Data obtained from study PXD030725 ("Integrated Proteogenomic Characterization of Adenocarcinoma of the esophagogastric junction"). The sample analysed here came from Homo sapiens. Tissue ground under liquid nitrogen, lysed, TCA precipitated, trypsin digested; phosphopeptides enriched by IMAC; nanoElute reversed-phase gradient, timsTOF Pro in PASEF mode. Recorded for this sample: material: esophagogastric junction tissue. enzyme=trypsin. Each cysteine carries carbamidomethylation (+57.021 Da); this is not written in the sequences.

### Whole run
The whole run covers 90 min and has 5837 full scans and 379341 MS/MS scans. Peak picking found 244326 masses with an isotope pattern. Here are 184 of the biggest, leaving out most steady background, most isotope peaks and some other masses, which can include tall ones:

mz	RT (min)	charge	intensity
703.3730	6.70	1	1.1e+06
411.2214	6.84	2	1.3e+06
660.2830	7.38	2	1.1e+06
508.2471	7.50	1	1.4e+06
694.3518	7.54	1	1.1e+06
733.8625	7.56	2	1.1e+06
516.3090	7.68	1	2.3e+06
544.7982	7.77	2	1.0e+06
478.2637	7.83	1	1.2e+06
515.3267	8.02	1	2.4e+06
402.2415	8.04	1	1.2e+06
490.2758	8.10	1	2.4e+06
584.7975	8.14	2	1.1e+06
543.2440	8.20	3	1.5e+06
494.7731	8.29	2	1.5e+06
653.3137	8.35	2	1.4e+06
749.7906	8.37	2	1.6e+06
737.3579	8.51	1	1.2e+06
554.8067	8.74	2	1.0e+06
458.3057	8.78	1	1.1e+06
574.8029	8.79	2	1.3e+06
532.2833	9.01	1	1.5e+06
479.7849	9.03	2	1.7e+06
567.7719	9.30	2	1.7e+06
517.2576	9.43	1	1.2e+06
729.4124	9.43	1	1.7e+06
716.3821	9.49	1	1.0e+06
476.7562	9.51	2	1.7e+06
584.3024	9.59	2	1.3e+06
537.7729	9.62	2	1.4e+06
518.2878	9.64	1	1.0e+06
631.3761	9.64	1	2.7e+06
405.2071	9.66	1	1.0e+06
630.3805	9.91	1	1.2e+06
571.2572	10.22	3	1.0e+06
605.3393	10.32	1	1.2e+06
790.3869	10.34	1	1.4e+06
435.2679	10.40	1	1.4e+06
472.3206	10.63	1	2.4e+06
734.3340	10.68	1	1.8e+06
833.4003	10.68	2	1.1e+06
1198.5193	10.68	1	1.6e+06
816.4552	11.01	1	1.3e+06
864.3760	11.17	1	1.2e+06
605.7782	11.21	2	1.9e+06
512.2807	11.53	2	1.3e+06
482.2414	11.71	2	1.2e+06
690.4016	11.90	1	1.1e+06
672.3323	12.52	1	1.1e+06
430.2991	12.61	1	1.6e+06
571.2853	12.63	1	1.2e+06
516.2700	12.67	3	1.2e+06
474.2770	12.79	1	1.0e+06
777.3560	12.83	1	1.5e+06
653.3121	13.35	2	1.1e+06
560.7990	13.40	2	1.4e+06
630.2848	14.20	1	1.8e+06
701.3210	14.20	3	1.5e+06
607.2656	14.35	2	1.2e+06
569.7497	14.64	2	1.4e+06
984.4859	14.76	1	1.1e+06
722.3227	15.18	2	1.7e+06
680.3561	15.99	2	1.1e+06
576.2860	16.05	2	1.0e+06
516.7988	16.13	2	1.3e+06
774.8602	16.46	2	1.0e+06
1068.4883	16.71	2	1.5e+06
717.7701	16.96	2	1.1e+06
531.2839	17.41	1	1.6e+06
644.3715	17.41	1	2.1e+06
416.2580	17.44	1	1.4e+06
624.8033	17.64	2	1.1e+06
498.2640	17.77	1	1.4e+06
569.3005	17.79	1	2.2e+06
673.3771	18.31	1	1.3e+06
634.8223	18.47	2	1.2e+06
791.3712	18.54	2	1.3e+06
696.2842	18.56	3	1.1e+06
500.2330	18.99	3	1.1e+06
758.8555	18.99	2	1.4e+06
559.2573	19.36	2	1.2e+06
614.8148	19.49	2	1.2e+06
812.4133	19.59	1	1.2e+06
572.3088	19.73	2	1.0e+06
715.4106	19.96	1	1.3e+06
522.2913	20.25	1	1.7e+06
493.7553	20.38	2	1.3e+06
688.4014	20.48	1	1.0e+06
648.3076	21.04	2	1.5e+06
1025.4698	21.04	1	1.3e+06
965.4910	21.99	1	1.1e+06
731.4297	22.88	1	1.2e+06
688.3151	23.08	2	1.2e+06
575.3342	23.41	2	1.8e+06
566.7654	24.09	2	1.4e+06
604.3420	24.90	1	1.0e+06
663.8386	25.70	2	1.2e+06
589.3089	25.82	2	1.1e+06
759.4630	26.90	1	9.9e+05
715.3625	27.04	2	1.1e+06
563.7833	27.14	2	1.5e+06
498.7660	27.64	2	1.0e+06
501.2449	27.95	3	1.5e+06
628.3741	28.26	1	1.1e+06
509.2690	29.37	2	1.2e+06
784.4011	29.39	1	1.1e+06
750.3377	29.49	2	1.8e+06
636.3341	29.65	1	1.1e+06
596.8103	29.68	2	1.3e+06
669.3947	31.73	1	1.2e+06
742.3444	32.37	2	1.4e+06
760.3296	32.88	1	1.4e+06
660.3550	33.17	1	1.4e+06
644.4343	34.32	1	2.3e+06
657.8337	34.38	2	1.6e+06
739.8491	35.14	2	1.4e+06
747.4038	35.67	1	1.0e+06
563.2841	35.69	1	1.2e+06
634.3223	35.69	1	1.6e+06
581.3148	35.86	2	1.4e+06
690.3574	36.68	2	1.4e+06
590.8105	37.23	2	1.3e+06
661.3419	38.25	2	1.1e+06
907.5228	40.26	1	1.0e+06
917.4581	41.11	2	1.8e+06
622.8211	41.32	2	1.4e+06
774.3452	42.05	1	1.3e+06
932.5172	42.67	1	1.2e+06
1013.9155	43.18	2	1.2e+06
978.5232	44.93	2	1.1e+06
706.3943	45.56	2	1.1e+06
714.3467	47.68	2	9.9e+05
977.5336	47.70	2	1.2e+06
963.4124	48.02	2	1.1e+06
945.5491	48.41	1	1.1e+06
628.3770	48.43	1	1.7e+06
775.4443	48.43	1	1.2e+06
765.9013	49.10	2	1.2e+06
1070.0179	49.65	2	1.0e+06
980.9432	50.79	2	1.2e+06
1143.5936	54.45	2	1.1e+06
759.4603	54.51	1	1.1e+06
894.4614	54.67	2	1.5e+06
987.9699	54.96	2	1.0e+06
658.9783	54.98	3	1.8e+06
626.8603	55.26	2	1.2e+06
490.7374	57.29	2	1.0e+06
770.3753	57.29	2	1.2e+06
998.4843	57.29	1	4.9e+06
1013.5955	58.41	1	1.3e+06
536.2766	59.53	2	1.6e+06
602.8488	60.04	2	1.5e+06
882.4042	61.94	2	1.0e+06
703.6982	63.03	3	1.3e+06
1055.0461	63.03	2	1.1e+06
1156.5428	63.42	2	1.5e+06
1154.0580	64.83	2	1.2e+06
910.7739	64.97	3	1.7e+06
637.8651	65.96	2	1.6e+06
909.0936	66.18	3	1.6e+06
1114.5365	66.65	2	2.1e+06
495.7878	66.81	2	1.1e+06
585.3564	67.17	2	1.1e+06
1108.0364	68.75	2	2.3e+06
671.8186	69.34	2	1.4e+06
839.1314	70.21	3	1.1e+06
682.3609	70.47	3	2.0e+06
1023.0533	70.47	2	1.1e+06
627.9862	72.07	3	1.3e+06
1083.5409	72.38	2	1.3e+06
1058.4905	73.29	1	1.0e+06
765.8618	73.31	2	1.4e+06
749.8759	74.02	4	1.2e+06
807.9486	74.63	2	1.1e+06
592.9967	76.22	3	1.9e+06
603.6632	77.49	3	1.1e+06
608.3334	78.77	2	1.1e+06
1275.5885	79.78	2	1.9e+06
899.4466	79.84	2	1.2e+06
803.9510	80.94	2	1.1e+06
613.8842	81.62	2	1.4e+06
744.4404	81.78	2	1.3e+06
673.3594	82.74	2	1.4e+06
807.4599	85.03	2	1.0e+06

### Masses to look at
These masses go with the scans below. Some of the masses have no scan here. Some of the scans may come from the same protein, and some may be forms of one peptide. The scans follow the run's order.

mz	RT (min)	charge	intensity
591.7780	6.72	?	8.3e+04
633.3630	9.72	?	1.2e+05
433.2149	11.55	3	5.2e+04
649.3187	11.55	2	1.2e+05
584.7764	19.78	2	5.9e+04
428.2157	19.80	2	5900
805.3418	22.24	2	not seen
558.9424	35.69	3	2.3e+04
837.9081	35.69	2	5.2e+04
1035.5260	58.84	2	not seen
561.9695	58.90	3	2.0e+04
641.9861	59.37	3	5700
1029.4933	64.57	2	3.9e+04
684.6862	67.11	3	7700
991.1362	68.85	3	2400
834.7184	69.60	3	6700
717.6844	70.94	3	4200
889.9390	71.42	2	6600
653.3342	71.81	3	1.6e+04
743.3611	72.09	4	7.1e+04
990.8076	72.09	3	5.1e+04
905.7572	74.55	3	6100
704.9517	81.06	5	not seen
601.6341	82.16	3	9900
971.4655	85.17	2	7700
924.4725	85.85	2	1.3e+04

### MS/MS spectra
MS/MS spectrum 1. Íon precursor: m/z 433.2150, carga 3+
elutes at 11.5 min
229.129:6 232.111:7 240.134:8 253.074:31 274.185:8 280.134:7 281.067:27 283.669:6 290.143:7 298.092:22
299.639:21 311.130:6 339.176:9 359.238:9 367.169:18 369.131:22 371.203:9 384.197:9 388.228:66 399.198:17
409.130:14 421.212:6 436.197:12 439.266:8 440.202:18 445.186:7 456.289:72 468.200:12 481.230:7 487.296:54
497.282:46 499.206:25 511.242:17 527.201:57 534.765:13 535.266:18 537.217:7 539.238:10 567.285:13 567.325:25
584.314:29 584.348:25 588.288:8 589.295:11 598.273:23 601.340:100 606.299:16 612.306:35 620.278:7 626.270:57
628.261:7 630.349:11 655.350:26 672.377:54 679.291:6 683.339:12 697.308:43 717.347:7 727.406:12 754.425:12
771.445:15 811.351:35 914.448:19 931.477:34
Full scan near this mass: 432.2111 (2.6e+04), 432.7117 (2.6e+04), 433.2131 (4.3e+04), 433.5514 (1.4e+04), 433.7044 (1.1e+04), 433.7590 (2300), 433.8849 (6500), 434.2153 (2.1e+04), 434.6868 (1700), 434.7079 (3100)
Potential peptides:
1) SAAHCVANVNVR, near certain
Peak assignments:
274.185	y2
339.176	a4
367.169	b4
369.131	int AHC
371.203	y3-NH3
388.228	y3
399.198	int ANVN
445.186	int CVAN
468.200	int AHCV
487.296	y4
499.206	a5
527.201	b5
534.765	y9++
584.314	y5-NH3
598.273	a6
601.340	y5
626.270	b6
655.350	y6-NH3
672.377	y6
679.291	b7-H2O
697.308	b7
754.425	y7-NH3
771.445	y7
811.351	b8
914.448	y8-NH3
931.477	y8

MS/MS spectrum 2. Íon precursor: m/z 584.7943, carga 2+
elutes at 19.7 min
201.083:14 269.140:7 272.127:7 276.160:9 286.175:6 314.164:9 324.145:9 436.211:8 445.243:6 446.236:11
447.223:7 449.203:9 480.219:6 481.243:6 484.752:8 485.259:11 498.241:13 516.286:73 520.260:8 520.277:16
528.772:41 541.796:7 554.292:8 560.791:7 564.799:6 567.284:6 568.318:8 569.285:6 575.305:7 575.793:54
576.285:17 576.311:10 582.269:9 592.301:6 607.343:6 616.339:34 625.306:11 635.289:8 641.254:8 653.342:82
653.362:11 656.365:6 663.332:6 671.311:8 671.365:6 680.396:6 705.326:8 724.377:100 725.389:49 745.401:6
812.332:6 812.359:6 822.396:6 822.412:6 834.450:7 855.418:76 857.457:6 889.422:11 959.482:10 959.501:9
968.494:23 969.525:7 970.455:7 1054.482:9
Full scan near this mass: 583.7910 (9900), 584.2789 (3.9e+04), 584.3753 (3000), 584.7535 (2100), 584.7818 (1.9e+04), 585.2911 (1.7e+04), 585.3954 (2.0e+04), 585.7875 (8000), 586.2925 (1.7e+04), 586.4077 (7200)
Potential peptides:
1) EALMAHGLGNR, near certain
Peak assignments:
201.083	b2
286.175	a3
314.164	b3
484.752	y9++
498.241	b5-H2O
516.286	y5
520.277	y10++
575.793	precursor-H2O++
576.285	precursor-NH3++
635.289	b6-H2O
653.342	y6
724.377	y7
855.418	y8
968.494	y9

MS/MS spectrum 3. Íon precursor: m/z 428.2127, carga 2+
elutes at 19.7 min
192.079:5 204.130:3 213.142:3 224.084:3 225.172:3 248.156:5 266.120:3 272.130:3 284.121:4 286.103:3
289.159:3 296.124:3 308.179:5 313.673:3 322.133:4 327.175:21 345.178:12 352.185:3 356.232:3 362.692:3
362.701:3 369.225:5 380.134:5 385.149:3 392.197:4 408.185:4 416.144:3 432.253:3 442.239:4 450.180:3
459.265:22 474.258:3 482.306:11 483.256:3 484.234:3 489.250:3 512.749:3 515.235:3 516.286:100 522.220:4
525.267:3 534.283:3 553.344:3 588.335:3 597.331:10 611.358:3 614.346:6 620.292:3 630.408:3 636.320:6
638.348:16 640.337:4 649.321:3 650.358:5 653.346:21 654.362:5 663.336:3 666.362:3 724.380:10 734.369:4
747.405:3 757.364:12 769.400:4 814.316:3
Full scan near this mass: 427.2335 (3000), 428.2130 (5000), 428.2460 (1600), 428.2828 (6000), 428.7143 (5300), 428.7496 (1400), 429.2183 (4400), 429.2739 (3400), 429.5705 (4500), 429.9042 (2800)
Against scan 2, the neutral mass is about 313.16 Da lighter. The two peak together, so the shorter may have broken off the longer in the ion source. Shared peaks include that scan's y5, y6 and y7.
Potential peptides:
1) MAHGLGNR, near certain
Peak assignments:
272.130	y2-NH3
289.159	y2
322.133	b3-H2O
327.175	y6++
362.692	y7++
442.239	y4-NH3
459.265	y4
516.286	y5
636.320	y6-NH3
653.346	y6
724.380	y7

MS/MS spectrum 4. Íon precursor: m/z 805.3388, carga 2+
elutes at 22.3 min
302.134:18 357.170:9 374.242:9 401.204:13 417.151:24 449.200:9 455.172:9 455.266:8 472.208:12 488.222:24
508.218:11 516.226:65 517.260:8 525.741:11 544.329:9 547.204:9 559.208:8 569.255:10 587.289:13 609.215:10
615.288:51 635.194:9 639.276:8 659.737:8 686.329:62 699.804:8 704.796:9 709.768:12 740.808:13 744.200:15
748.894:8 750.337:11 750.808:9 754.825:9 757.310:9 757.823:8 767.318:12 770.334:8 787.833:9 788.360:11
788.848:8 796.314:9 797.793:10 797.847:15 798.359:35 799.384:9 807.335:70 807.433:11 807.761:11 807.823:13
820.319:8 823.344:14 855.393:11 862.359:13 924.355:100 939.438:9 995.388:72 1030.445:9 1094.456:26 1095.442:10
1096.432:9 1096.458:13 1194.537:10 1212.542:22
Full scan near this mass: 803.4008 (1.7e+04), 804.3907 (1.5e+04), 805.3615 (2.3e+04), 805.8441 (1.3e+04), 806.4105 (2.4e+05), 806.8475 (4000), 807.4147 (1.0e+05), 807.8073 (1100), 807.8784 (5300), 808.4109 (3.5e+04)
Potential peptides:
1) AGCQVVAPSDMM[Oxidation]DGR, toss-up
2) AGCQVVAPSDM[Oxidation]MDGR, toss-up
Positional isomers that this scan does not fully resolve.
Peak assignments for the leading candidate:
417.151	b4
516.226	b5
615.288	b6
686.329	b7
924.355	y8
995.388	y9
1094.456	y10

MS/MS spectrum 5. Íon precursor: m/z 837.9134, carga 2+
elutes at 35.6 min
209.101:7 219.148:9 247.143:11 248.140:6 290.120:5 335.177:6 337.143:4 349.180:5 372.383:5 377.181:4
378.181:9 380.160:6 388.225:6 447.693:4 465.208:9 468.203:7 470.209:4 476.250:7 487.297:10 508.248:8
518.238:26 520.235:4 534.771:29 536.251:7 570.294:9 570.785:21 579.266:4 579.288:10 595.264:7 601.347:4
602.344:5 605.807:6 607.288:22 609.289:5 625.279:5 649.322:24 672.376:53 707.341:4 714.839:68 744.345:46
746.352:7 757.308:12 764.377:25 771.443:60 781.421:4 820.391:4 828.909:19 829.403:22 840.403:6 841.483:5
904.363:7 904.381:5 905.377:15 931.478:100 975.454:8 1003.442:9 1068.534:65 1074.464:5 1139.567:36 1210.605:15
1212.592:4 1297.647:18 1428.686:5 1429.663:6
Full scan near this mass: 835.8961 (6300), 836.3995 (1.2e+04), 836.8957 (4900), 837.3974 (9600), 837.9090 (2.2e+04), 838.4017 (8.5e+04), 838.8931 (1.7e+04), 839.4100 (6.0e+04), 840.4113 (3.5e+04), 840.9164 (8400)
Relative to scan 1, the neutral mass is about 377.19 Da heavier. Shared peaks include scan 1's y3, y4, y6, y7, y8 and y9++. Shifted by that mass: that scan's b4 to 744.345 (b7 here), b5 to 904.381 (b8 here), b6 to 1003.442 (b9 here).
Potential peptides:
1) FVMSAAHCVANVNVR, near certain
Peak assignments:
209.101	int AH
219.148	a2
247.143	b2
378.181	b3
388.225	y3
468.203	int AHCV
487.297	y4
518.238	b5-H2O
534.771	y9++
536.251	b5
570.294	y10++
605.807	y11++
607.288	b6
649.322	y12++
672.376	y6
714.839	y13++
744.345	b7
764.377	y14++
771.443	y7
828.909	precursor-H2O++
829.403	precursor-NH3++
904.381	b8
931.478	y8
975.454	a9
1003.442	b9
1068.534	y9
1139.567	y10
1210.605	y11
1297.647	y12
1428.686	y13

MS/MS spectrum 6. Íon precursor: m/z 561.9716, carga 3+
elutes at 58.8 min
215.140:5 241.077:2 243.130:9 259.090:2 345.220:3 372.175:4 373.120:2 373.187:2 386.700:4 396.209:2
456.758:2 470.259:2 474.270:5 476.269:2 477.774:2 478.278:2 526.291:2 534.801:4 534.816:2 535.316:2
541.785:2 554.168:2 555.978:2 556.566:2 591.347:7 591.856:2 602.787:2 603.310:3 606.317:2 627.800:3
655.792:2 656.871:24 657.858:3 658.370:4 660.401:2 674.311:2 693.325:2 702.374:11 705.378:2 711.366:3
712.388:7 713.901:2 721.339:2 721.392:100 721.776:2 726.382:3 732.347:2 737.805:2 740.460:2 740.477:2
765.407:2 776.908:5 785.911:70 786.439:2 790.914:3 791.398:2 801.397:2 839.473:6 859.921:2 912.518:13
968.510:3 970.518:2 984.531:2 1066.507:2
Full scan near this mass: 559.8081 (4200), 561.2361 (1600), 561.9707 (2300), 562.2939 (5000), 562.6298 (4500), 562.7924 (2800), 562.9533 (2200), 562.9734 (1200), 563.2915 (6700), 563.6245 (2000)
Potential peptides:
1) LEEMLRPLVEEGLR, near certain
Peak assignments:
215.140	a2
243.130	b2
259.090	int EE
345.220	y3
372.175	b3
386.700	b6++
456.758	y8++
474.270	y4
526.291	y9-NH3++
534.816	y9++
535.316	y9++ iso1
555.978	precursor-H2O+++
591.347	y10++
603.310	y5
656.871	y11++
702.374	y6
712.388	y12-H2O++
721.392	y12++
776.908	y13-H2O++
785.911	y13++
912.518	y8

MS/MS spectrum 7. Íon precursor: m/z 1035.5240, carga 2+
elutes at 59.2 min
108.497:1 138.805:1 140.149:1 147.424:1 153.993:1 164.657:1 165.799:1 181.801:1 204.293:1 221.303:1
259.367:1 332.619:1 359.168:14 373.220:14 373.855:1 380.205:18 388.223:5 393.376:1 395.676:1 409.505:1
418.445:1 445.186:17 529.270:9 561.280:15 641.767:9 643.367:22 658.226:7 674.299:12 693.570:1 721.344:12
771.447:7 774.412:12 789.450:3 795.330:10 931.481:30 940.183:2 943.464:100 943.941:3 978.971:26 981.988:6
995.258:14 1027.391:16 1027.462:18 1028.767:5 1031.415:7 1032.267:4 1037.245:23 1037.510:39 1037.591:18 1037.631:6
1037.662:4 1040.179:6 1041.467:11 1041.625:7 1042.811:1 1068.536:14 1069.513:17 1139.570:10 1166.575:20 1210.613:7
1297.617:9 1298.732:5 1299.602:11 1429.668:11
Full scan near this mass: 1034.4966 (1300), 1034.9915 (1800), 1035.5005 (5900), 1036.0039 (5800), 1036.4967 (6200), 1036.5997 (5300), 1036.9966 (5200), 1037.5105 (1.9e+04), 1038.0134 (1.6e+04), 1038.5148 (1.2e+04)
Relative to scan 5, this peptide measures about 395.22 Da heavier. The peaks in common include scan 5's y3, y7, y9 and y11. Moved by the same mass: scan 5's b5 to 931.481 (b9 here), b7 to 1139.570 (b11 here), b8 to 1299.602 (b12 here).
Potential peptides:
1) IAPNFVMSAAHCVANVNVR, near certain
Peak assignments:
388.223	y3
445.186	int CVAN
561.280	b11-H2O++
771.447	y7
931.481	b9
943.464	y17++
978.971	y18++
1068.536	y9
1139.570	b11
1210.613	y11
1299.602	b12

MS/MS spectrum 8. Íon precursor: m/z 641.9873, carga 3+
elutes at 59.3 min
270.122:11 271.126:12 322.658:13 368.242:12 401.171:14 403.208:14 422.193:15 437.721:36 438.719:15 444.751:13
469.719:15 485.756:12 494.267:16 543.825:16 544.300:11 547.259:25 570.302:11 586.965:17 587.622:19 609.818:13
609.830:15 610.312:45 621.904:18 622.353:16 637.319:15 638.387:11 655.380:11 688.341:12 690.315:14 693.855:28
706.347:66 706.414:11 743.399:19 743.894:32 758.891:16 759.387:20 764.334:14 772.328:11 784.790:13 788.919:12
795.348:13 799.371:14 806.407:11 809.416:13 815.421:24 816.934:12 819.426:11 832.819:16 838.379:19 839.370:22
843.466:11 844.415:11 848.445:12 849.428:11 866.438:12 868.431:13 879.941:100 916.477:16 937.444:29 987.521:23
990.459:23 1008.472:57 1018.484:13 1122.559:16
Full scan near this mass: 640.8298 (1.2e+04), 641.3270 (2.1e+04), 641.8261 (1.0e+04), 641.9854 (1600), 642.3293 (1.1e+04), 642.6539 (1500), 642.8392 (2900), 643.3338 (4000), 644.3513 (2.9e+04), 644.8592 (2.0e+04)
Potential peptides:
1) DKHPDLPLAVYHVSGEF, near certain
Peak assignments:
485.756	b9-NH3++
494.267	b9++
609.818	y11++
688.341	b6-H2O
693.855	b12++
706.347	b6
743.399	b13++
743.894	b13++ iso1
806.407	b15-H2O++
815.421	b15++
838.379	y7
879.941	b16++
916.477	b8
937.444	y8
987.521	b9
990.459	y9-H2O
1008.472	y9

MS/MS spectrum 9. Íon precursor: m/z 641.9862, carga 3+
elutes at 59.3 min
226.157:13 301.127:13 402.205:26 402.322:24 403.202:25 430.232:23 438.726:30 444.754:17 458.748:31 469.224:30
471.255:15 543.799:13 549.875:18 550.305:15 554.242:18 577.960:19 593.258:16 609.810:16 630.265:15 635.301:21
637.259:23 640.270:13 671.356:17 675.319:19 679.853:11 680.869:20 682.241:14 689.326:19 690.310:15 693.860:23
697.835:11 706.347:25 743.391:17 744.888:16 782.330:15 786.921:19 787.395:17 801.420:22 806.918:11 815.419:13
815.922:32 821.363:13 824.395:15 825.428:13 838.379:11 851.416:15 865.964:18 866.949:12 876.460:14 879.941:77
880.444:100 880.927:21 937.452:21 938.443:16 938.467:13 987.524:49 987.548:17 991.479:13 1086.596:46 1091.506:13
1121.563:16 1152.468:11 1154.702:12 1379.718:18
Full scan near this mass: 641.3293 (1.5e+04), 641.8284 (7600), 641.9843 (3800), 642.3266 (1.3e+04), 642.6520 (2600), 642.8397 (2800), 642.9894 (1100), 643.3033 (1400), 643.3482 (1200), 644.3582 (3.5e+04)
Same precursor as scan 8 and at about the same time. Shared peaks include scan 8's b9, b12++, b13++, b15++, b16++, y7, y8 and y11++.
Potential peptides:
1) DKHPDLPLAVYHVSGEF, near certain
Peak assignments:
402.205	b7++
458.748	b8++
469.224	y8++
543.799	b10++
593.258	b5
609.810	y11++
675.319	y6
689.326	b6-NH3
693.860	b12++
706.347	b6
743.391	b13++
786.921	b14++
806.918	b15-NH3++
815.419	b15++
838.379	y7
879.941	b16++
880.444	b16++ iso1
937.452	y8
987.524	b9
1086.596	b10
1121.563	y10

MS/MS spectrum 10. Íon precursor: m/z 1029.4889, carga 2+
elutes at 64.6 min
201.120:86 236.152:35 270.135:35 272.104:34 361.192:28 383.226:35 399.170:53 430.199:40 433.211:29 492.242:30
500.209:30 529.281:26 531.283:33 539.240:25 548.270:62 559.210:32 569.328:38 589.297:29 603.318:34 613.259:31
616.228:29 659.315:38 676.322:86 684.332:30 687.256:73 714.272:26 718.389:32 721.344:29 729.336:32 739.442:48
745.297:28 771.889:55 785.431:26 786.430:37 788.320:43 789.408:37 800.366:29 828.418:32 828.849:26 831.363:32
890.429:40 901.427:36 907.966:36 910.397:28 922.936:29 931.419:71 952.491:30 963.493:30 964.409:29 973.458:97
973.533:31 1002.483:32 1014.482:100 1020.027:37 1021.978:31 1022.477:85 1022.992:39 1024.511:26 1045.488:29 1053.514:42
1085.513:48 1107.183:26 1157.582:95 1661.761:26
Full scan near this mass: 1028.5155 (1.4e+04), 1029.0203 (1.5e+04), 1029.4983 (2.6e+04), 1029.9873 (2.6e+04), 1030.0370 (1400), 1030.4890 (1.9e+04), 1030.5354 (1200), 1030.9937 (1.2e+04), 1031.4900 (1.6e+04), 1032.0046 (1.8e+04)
Potential peptides:
1) GGHFCGATLIAPNFVMSAAH, likely
Peak assignments:
399.170	b4
559.210	b5
616.228	b6
687.256	b7
771.889	b15++
788.320	b8
973.458	y9
1014.482	b10
1085.513	b11
1157.582	y11

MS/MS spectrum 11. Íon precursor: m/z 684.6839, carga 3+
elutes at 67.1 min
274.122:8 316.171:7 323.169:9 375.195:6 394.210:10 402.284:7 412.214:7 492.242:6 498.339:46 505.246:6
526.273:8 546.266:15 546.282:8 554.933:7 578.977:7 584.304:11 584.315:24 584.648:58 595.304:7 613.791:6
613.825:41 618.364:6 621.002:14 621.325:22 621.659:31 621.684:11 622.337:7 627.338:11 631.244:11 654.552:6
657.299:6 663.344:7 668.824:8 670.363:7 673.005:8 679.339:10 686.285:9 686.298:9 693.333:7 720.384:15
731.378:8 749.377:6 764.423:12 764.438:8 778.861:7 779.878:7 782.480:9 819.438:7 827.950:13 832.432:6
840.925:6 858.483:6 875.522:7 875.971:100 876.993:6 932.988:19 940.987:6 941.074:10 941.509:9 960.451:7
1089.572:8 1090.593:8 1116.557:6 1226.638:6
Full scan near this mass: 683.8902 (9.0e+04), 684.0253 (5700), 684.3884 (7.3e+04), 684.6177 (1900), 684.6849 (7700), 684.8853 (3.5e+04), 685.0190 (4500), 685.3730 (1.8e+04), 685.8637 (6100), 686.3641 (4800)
Potential peptides:
1) [Acetyl]-MQPQSVLHSGYFHPLLR, very likely
Peak assignments:
274.122	a2
498.339	y4
584.315	y15+++
613.825	y10++
618.364	y5-NH3
670.363	y11++
875.971	y15++
1089.572	y9
1226.638	y10

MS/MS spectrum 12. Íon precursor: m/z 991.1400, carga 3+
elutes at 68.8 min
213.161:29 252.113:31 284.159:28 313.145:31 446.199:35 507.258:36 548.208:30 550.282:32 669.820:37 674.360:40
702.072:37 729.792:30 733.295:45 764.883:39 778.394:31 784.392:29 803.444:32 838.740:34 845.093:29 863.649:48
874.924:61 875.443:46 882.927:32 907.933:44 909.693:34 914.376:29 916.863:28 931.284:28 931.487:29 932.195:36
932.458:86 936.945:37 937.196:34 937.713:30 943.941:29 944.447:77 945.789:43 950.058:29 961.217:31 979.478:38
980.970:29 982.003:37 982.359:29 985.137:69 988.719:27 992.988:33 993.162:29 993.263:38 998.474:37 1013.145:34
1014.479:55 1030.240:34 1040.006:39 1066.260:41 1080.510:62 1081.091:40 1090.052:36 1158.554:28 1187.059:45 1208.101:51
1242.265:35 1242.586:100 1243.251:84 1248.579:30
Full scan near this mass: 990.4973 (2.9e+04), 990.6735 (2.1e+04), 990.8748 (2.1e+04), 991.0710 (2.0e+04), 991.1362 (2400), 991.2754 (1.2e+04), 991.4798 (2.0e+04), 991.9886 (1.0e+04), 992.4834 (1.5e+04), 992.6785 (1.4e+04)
Potential peptides: none found

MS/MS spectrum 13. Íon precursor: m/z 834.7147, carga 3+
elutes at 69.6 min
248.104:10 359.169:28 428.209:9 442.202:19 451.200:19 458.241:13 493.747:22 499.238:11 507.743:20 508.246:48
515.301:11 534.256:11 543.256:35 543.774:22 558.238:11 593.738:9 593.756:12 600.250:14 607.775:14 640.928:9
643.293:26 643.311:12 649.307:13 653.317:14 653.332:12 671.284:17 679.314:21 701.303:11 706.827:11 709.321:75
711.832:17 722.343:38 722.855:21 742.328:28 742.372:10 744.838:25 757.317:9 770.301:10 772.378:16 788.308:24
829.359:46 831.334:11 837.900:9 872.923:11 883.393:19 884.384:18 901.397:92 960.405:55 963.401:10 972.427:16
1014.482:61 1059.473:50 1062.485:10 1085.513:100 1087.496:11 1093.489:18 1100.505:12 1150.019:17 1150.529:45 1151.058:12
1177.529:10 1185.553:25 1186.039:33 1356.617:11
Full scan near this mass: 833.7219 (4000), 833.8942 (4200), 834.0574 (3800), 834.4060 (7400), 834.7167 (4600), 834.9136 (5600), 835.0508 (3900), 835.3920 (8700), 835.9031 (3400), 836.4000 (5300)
Potential peptides:
1) GGHFCGATLIAPNFVMSAAHCVAN, near certain
Peak assignments:
359.169	int PNF
442.202	b9-H2O++
451.200	b9++
458.241	int PNFV
507.743	b10++
534.256	b11-H2O++
543.256	b11++
600.250	y5
671.284	y6
709.321	y13++
722.343	b14++
742.328	y7
744.838	y14++
770.301	b8-H2O
788.308	b8
829.359	y8
883.393	b9-H2O
901.397	b9
960.405	y9
1014.482	b10
1059.473	y10
1085.513	b11
1100.505	b21++
1150.019	b22++
1150.529	b22++ iso1
1185.553	b23++
1186.039	y22-NH3++

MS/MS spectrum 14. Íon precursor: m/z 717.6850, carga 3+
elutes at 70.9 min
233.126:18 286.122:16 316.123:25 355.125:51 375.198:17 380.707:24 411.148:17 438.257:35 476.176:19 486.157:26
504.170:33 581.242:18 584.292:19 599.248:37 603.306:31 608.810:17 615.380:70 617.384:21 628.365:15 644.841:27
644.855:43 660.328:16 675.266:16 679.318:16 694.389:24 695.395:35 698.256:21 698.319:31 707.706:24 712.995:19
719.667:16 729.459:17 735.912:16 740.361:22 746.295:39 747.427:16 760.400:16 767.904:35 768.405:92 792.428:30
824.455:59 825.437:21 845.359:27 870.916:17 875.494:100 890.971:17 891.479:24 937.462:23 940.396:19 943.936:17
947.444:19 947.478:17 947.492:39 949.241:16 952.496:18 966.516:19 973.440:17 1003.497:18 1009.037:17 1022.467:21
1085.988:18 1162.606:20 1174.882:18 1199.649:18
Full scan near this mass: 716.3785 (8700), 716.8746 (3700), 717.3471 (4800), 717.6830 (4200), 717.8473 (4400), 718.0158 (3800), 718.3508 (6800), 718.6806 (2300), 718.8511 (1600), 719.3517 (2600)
Potential peptides:
1) EGADMLM[Oxidation]VKPGMPYLDIVR, very likely
Peak assignments:
286.122	int PGM
355.125	b4-H2O
438.257	y7++
476.176	a5
486.157	b5-H2O
504.170	b5
599.248	b6-H2O
615.380	y5
644.855	y11++
694.389	y12++
735.912	y13-CH4SO++
746.295	b7-H2O
767.904	y13++
824.455	y14++
845.359	b8-H2O
875.494	y7
947.492	y16++
973.440	b9-H2O

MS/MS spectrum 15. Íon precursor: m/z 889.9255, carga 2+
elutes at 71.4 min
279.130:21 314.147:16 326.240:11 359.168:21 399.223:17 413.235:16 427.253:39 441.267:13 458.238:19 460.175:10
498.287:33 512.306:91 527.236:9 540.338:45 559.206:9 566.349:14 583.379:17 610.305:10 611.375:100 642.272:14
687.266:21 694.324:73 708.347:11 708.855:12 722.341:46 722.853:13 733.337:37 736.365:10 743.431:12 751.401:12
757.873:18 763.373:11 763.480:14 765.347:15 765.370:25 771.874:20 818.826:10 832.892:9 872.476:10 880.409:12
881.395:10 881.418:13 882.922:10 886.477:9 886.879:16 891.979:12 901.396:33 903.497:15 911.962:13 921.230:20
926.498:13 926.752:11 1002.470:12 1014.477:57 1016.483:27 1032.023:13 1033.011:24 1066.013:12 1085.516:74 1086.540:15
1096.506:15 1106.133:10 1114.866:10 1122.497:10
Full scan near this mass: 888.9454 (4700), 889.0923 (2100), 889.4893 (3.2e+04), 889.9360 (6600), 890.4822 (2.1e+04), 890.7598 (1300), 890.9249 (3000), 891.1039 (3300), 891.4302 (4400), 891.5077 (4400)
Compared with scan 13, the neutral mass is about 723.29 Da lighter. Recurring here: scan 13's b9, b10, b11 and b14++.
Potential peptides:
1) GGHFCGATLIAPNFVMS, near certain
Peak assignments:
359.168	int PNF
458.238	int PNFV
559.206	b5
687.266	b7
694.324	y6
722.341	b14++
763.373	b15-NH3++
765.370	y7
771.874	b15++
832.892	y15++
881.418	precursor-NH3++
901.396	b9
1014.477	b10
1085.516	b11

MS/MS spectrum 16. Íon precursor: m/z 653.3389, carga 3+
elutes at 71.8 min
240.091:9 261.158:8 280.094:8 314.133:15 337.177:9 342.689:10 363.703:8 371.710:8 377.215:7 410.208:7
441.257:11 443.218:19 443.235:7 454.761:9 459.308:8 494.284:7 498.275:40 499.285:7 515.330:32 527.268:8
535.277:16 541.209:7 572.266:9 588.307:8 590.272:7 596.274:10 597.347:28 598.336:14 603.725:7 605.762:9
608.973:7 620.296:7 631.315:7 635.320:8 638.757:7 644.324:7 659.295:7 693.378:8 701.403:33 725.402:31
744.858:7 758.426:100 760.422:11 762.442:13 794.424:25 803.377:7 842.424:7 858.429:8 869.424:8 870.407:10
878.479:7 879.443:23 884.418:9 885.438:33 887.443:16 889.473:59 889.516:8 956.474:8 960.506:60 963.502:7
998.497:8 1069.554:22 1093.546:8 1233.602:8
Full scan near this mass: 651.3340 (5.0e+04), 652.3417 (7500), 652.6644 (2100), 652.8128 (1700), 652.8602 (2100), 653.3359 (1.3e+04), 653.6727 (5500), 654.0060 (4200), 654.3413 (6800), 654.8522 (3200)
Potential peptides:
1) RLGNGVQCLAMGWGLLGR, near certain
Peak assignments:
342.689	y6-NH3++
441.257	b4
443.218	b8++
498.275	b5
515.330	y5
535.277	b10++
597.347	b6
620.296	b12-H2O++
701.403	y6
725.402	b7
758.426	y7
885.438	b8
889.473	y8
960.506	y9
1069.554	b10
1233.602	y11

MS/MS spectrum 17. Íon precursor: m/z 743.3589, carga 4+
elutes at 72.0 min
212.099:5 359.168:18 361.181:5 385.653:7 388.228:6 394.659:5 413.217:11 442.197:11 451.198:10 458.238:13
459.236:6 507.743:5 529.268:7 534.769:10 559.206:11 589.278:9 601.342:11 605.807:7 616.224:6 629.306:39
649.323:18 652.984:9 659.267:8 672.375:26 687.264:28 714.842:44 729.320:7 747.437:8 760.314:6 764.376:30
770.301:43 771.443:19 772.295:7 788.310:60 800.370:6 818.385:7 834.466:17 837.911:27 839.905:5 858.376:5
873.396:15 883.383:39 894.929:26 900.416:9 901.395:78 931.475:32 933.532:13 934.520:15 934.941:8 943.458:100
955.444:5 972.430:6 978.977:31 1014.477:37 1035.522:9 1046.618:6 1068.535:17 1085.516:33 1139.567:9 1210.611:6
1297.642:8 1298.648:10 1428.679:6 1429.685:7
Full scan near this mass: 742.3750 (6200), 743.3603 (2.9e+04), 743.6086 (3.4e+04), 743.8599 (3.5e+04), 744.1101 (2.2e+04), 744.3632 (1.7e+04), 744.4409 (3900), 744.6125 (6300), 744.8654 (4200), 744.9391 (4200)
Against scan 13, the neutral mass is about 468.28 Da heavier. Recurring here: scan 13's b8, b9, b9++, b10, b10++ and b11. Shifted by that mass: that scan's y5 to 1068.535 (y9 here), y6 to 1139.567 (y10 here), y7 to 1210.611 (y11 here), y8 to 1297.642 (y12 here), y9 to 1428.679 (y13 here).
Potential peptides:
1) GGHFCGATLIAPNFVMSAAHCVANVNVR, near certain
Peak assignments:
359.168	int PNF
385.653	b8-H2O++
388.228	y3
394.659	b8++
442.197	b9-H2O++
451.198	b9++
458.238	int PNFV
507.743	b10++
534.769	y9++
559.206	b5
589.278	int PNFVM
601.342	y5
605.807	y11++
616.224	b6
629.306	y17+++
649.323	y12++
652.984	y18+++
659.267	a7
672.375	y6
687.264	b7
714.842	y13++
760.314	a8
764.376	y14++
770.301	b8-H2O
771.443	y7
788.310	b8
837.911	y15++
873.396	a9
883.383	b9-H2O
894.929	y16++
901.395	b9
931.475	y8
934.941	y17-NH3++
943.458	y17++
978.977	y18++
1014.477	b10
1035.522	y19++
1068.535	y9
1085.516	b11
1139.567	y10
1210.611	y11
1297.642	y12
1298.648	y12 iso1
1428.679	y13
1429.685	y13 iso1

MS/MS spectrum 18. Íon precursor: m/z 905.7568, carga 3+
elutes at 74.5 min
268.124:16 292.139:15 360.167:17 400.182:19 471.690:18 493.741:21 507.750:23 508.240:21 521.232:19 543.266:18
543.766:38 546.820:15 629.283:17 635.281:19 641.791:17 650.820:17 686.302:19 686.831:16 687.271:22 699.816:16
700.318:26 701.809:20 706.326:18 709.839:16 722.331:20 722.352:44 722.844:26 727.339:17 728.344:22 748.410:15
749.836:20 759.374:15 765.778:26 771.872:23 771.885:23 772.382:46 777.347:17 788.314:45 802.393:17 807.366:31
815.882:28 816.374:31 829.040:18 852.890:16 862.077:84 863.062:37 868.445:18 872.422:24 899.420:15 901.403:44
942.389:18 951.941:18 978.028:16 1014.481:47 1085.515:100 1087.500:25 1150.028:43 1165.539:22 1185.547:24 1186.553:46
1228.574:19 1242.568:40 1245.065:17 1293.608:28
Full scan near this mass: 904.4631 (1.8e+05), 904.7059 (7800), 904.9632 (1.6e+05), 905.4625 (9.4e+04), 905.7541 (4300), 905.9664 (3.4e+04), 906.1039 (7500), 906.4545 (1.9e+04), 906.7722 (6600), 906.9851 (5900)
Compared with scan 13, this peptide measures about 213.13 Da heavier. Shared peaks include that scan's b9, b10, b10++, b11, b11++, b14++, b22++ and b23++. Shifted by that mass, divided by the ion's charge: scan 13's y13++ to 815.882 (y15++ here).
Potential peptides:
1) GGHFCGATLIAPNFVMSAAHCVANVN, very likely
Peak assignments:
400.182	y4-NH3
507.750	b10++
543.266	b11++
687.271	b7
701.809	y13-NH3++
722.352	b14++
771.885	b15++
788.314	b8
807.366	y15-NH3++
815.882	y15++
899.420	y17-NH3++
901.403	b9
951.941	b19++
1014.481	b10
1085.515	b11
1150.028	b22++
1185.547	b23++
1242.568	b24++

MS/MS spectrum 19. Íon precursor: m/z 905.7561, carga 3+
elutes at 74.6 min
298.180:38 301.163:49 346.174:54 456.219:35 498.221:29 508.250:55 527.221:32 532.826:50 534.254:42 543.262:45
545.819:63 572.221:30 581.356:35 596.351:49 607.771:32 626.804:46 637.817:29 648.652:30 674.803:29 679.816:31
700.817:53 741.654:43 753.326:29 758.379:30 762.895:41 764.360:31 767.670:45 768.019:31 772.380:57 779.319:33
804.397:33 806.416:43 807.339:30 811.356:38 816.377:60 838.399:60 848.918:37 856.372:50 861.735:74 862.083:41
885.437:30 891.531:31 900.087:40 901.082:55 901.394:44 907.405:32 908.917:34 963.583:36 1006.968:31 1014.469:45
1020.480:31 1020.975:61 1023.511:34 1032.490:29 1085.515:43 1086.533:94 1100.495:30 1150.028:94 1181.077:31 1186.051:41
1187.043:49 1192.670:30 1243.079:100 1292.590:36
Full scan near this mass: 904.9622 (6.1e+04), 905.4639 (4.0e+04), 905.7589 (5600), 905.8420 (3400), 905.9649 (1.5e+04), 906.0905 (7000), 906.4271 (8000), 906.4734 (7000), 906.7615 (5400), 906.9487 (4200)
Same precursor as scan 18 and at about the same time. The peaks in common include scan 18's b9, b11, b11++ and b22++.
Potential peptides:
1) GGHFCGATLIAPNFVMSAAHCVANVN, very likely
Peak assignments:
346.174	y3
534.254	b11-H2O++
543.262	b11++
900.087	precursor-NH3+++
901.394	b9
1020.480	b20++
1020.975	b20++ iso1
1085.515	b11
1100.495	b21++
1150.028	b22++
1292.590	y24-NH3++

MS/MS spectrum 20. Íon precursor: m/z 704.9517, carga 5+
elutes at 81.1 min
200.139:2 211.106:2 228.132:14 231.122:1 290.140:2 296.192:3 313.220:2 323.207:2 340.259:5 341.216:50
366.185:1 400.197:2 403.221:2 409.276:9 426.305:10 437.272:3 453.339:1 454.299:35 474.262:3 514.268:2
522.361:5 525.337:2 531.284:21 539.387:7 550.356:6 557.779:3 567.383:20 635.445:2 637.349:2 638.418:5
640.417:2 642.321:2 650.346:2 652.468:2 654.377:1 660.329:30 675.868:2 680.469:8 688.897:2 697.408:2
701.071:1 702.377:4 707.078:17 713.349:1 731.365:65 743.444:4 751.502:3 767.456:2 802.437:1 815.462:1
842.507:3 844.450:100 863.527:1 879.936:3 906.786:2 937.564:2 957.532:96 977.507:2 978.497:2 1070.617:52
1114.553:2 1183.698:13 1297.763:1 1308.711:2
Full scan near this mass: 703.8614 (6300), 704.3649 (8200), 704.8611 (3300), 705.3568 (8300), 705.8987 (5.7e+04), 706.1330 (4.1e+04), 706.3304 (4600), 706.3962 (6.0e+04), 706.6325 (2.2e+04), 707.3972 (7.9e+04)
Potential peptides:
1) DKHPDLPLAVYHVSGEFAMLWHGAQAGAFDLK, toss-up
Peak assignments:
557.779	y11++
650.346	y6
879.936	b16++
906.786	y25+++
977.507	y10
1114.553	y11
Probably co-isolated: LNIIIIAEGAIDR, 2+, precursor 705.92. Ions: b2 228.132, b3 341.216, b4 454.299, y4 474.262, y5 531.284, b5 567.383, y6 660.329, b6 680.469, y7 731.365, b7 751.502, y8 844.450, b9 937.564, y9 957.532, y10 1070.617, y11 1183.698

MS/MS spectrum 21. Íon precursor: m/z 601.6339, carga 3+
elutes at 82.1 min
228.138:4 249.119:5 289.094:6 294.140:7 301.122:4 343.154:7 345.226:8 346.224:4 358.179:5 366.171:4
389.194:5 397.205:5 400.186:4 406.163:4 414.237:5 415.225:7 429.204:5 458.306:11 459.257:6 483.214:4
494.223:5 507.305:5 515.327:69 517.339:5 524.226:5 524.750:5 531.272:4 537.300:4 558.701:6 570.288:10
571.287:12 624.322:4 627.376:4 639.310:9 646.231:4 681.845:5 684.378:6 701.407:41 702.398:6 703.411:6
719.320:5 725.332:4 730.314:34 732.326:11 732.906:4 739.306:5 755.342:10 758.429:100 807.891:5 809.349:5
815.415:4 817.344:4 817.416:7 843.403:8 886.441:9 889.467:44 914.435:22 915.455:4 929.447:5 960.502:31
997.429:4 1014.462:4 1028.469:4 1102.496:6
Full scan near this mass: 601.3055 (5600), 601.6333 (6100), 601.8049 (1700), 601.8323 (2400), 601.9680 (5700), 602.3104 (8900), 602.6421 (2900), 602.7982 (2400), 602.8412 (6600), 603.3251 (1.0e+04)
Against scan 16, the neutral mass is about 155.11 Da lighter. Recurring here: that scan's y5, y6, y7, y8 and y9. Moved by the same mass: scan 16's b7 to 570.288 (b6 here), b8 to 730.314 (b7 here), b10 to 914.435 (b9 here).
Potential peptides:
1) LGN[Deamidated]GVQCLAMGWGLLGR, very likely
Peak assignments:
289.094	int QC
345.226	y3
458.306	y4
515.327	y5
537.300	y10++
570.288	b6
684.378	y6-NH3
701.407	y6
730.314	b7
758.429	y7
843.403	b8
886.441	a9
889.467	y8
914.435	b9
960.502	y9
1102.496	b11

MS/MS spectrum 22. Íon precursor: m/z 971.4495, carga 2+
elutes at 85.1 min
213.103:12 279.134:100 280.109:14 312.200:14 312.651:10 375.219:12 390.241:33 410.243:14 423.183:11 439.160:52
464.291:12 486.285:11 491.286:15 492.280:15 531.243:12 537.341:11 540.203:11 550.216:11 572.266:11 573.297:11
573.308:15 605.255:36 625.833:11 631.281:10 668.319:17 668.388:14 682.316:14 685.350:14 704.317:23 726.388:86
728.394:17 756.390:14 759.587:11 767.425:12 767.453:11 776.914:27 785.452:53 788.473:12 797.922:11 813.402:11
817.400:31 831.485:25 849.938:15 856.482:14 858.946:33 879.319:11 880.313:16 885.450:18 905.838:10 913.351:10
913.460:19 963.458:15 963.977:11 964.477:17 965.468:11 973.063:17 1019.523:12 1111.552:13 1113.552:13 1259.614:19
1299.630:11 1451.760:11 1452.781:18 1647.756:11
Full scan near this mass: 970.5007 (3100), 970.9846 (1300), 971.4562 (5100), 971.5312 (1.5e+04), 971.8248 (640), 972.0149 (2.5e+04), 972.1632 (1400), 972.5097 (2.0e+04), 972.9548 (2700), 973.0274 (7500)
Potential peptides:
1) TFPNLLVACDVCLCPY, likely
Peak assignments:
279.134	y2
439.160	y3
573.308	b5
668.388	b6-H2O
767.453	b7-H2O
785.452	b7
856.482	b8
1113.552	b10-H2O

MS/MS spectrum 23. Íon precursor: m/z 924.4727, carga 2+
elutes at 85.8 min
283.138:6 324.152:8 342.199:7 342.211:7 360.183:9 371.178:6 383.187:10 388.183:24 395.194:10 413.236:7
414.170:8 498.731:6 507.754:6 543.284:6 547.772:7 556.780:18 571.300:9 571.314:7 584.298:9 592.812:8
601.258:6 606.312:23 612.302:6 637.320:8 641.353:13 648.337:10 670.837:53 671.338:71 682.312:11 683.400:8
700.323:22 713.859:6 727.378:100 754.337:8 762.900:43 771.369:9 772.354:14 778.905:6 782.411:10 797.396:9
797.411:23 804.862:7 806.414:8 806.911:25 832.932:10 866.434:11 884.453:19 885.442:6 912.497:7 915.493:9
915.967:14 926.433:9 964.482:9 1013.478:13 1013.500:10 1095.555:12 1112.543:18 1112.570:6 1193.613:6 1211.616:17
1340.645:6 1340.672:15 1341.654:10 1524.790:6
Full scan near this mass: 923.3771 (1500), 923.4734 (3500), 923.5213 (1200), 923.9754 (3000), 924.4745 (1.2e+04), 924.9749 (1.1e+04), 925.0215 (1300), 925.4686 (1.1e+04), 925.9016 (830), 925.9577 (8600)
Potential peptides:
1) VSNSPSQAIEVVELASAF, near certain
Peak assignments:
283.138	b3-H2O
324.152	y3
388.183	b4
395.194	y4
637.320	y6
682.312	b7-H2O
700.323	b7
754.337	b8-NH3
771.369	b8
866.434	b9-H2O
884.453	b9
915.967	precursor-NH3++
964.482	y9
1013.500	b10
1112.570	b11
1193.613	b12-H2O
1211.616	b12
1340.672	b13
1524.790	b15

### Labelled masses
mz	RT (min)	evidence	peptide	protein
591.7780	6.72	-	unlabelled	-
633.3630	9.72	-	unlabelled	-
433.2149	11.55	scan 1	SAAHCVANVNVR	ELANE
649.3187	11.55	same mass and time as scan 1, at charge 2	SAAHCVANVNVR	ELANE
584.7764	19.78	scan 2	EALMAHGLGNR	ALAD
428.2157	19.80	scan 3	MAHGLGNR	ALAD
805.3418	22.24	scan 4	AGCQVVAPSDMM[Oxidation]DGR (site uncertain)	ALAD
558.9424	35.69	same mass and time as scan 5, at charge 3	FVMSAAHCVANVNVR	ELANE
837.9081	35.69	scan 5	FVMSAAHCVANVNVR	ELANE
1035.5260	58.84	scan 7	IAPNFVMSAAHCVANVNVR	ELANE
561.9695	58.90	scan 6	LEEMLRPLVEEGLR	ALAD
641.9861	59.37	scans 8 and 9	DKHPDLPLAVYHVSGEF	ALAD
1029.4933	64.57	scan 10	GGHFCGATLIAPNFVMSAAH (uncertain)	ELANE, if the peptide is right
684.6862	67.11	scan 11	[Acetyl]-MQPQSVLHSGYFHPLLR	ALAD
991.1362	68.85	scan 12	unlabelled	-
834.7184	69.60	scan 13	GGHFCGATLIAPNFVMSAAHCVAN	ELANE
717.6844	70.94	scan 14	EGADMLM[Oxidation]VKPGMPYLDIVR	ALAD
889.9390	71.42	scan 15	GGHFCGATLIAPNFVMS	ELANE
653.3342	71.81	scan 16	RLGNGVQCLAMGWGLLGR	ELANE
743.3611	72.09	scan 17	GGHFCGATLIAPNFVMSAAHCVANVNVR	ELANE
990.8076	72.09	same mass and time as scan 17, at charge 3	GGHFCGATLIAPNFVMSAAHCVANVNVR	ELANE
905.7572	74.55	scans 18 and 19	GGHFCGATLIAPNFVMSAAHCVANVN	ELANE
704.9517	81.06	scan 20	DKHPDLPLAVYHVSGEFAMLWHGAQAGAFDLK (uncertain)	ALAD, if the peptide is right
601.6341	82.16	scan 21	LGN[Deamidated]GVQCLAMGWGLLGR	ELANE
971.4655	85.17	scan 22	TFPNLLVACDVCLCPY (uncertain)	ALAD, if the peptide is right
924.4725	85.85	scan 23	VSNSPSQAIEVVELASAF	PTCD3

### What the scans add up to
- Scans 1, 5, 7, 13, 15, 16, 17, 18, 19 and 21: 9 peptides of Neutrophil elastase (ELANE, P08246). These scans cover residues 51-78 and 144-161 of its 267 residues. Scan 10 may belong here too.
- Scans 2, 3, 4, 6, 8, 9, 11 and 14: 7 peptides of Delta-aminolevulinic acid dehydratase (ALAD, P13716). These scans cover residues 1-17, 61-74, 160-174, 180-190, 244-262 and 266-282 of its 330 residues. Scans 20 and 22 may belong here too.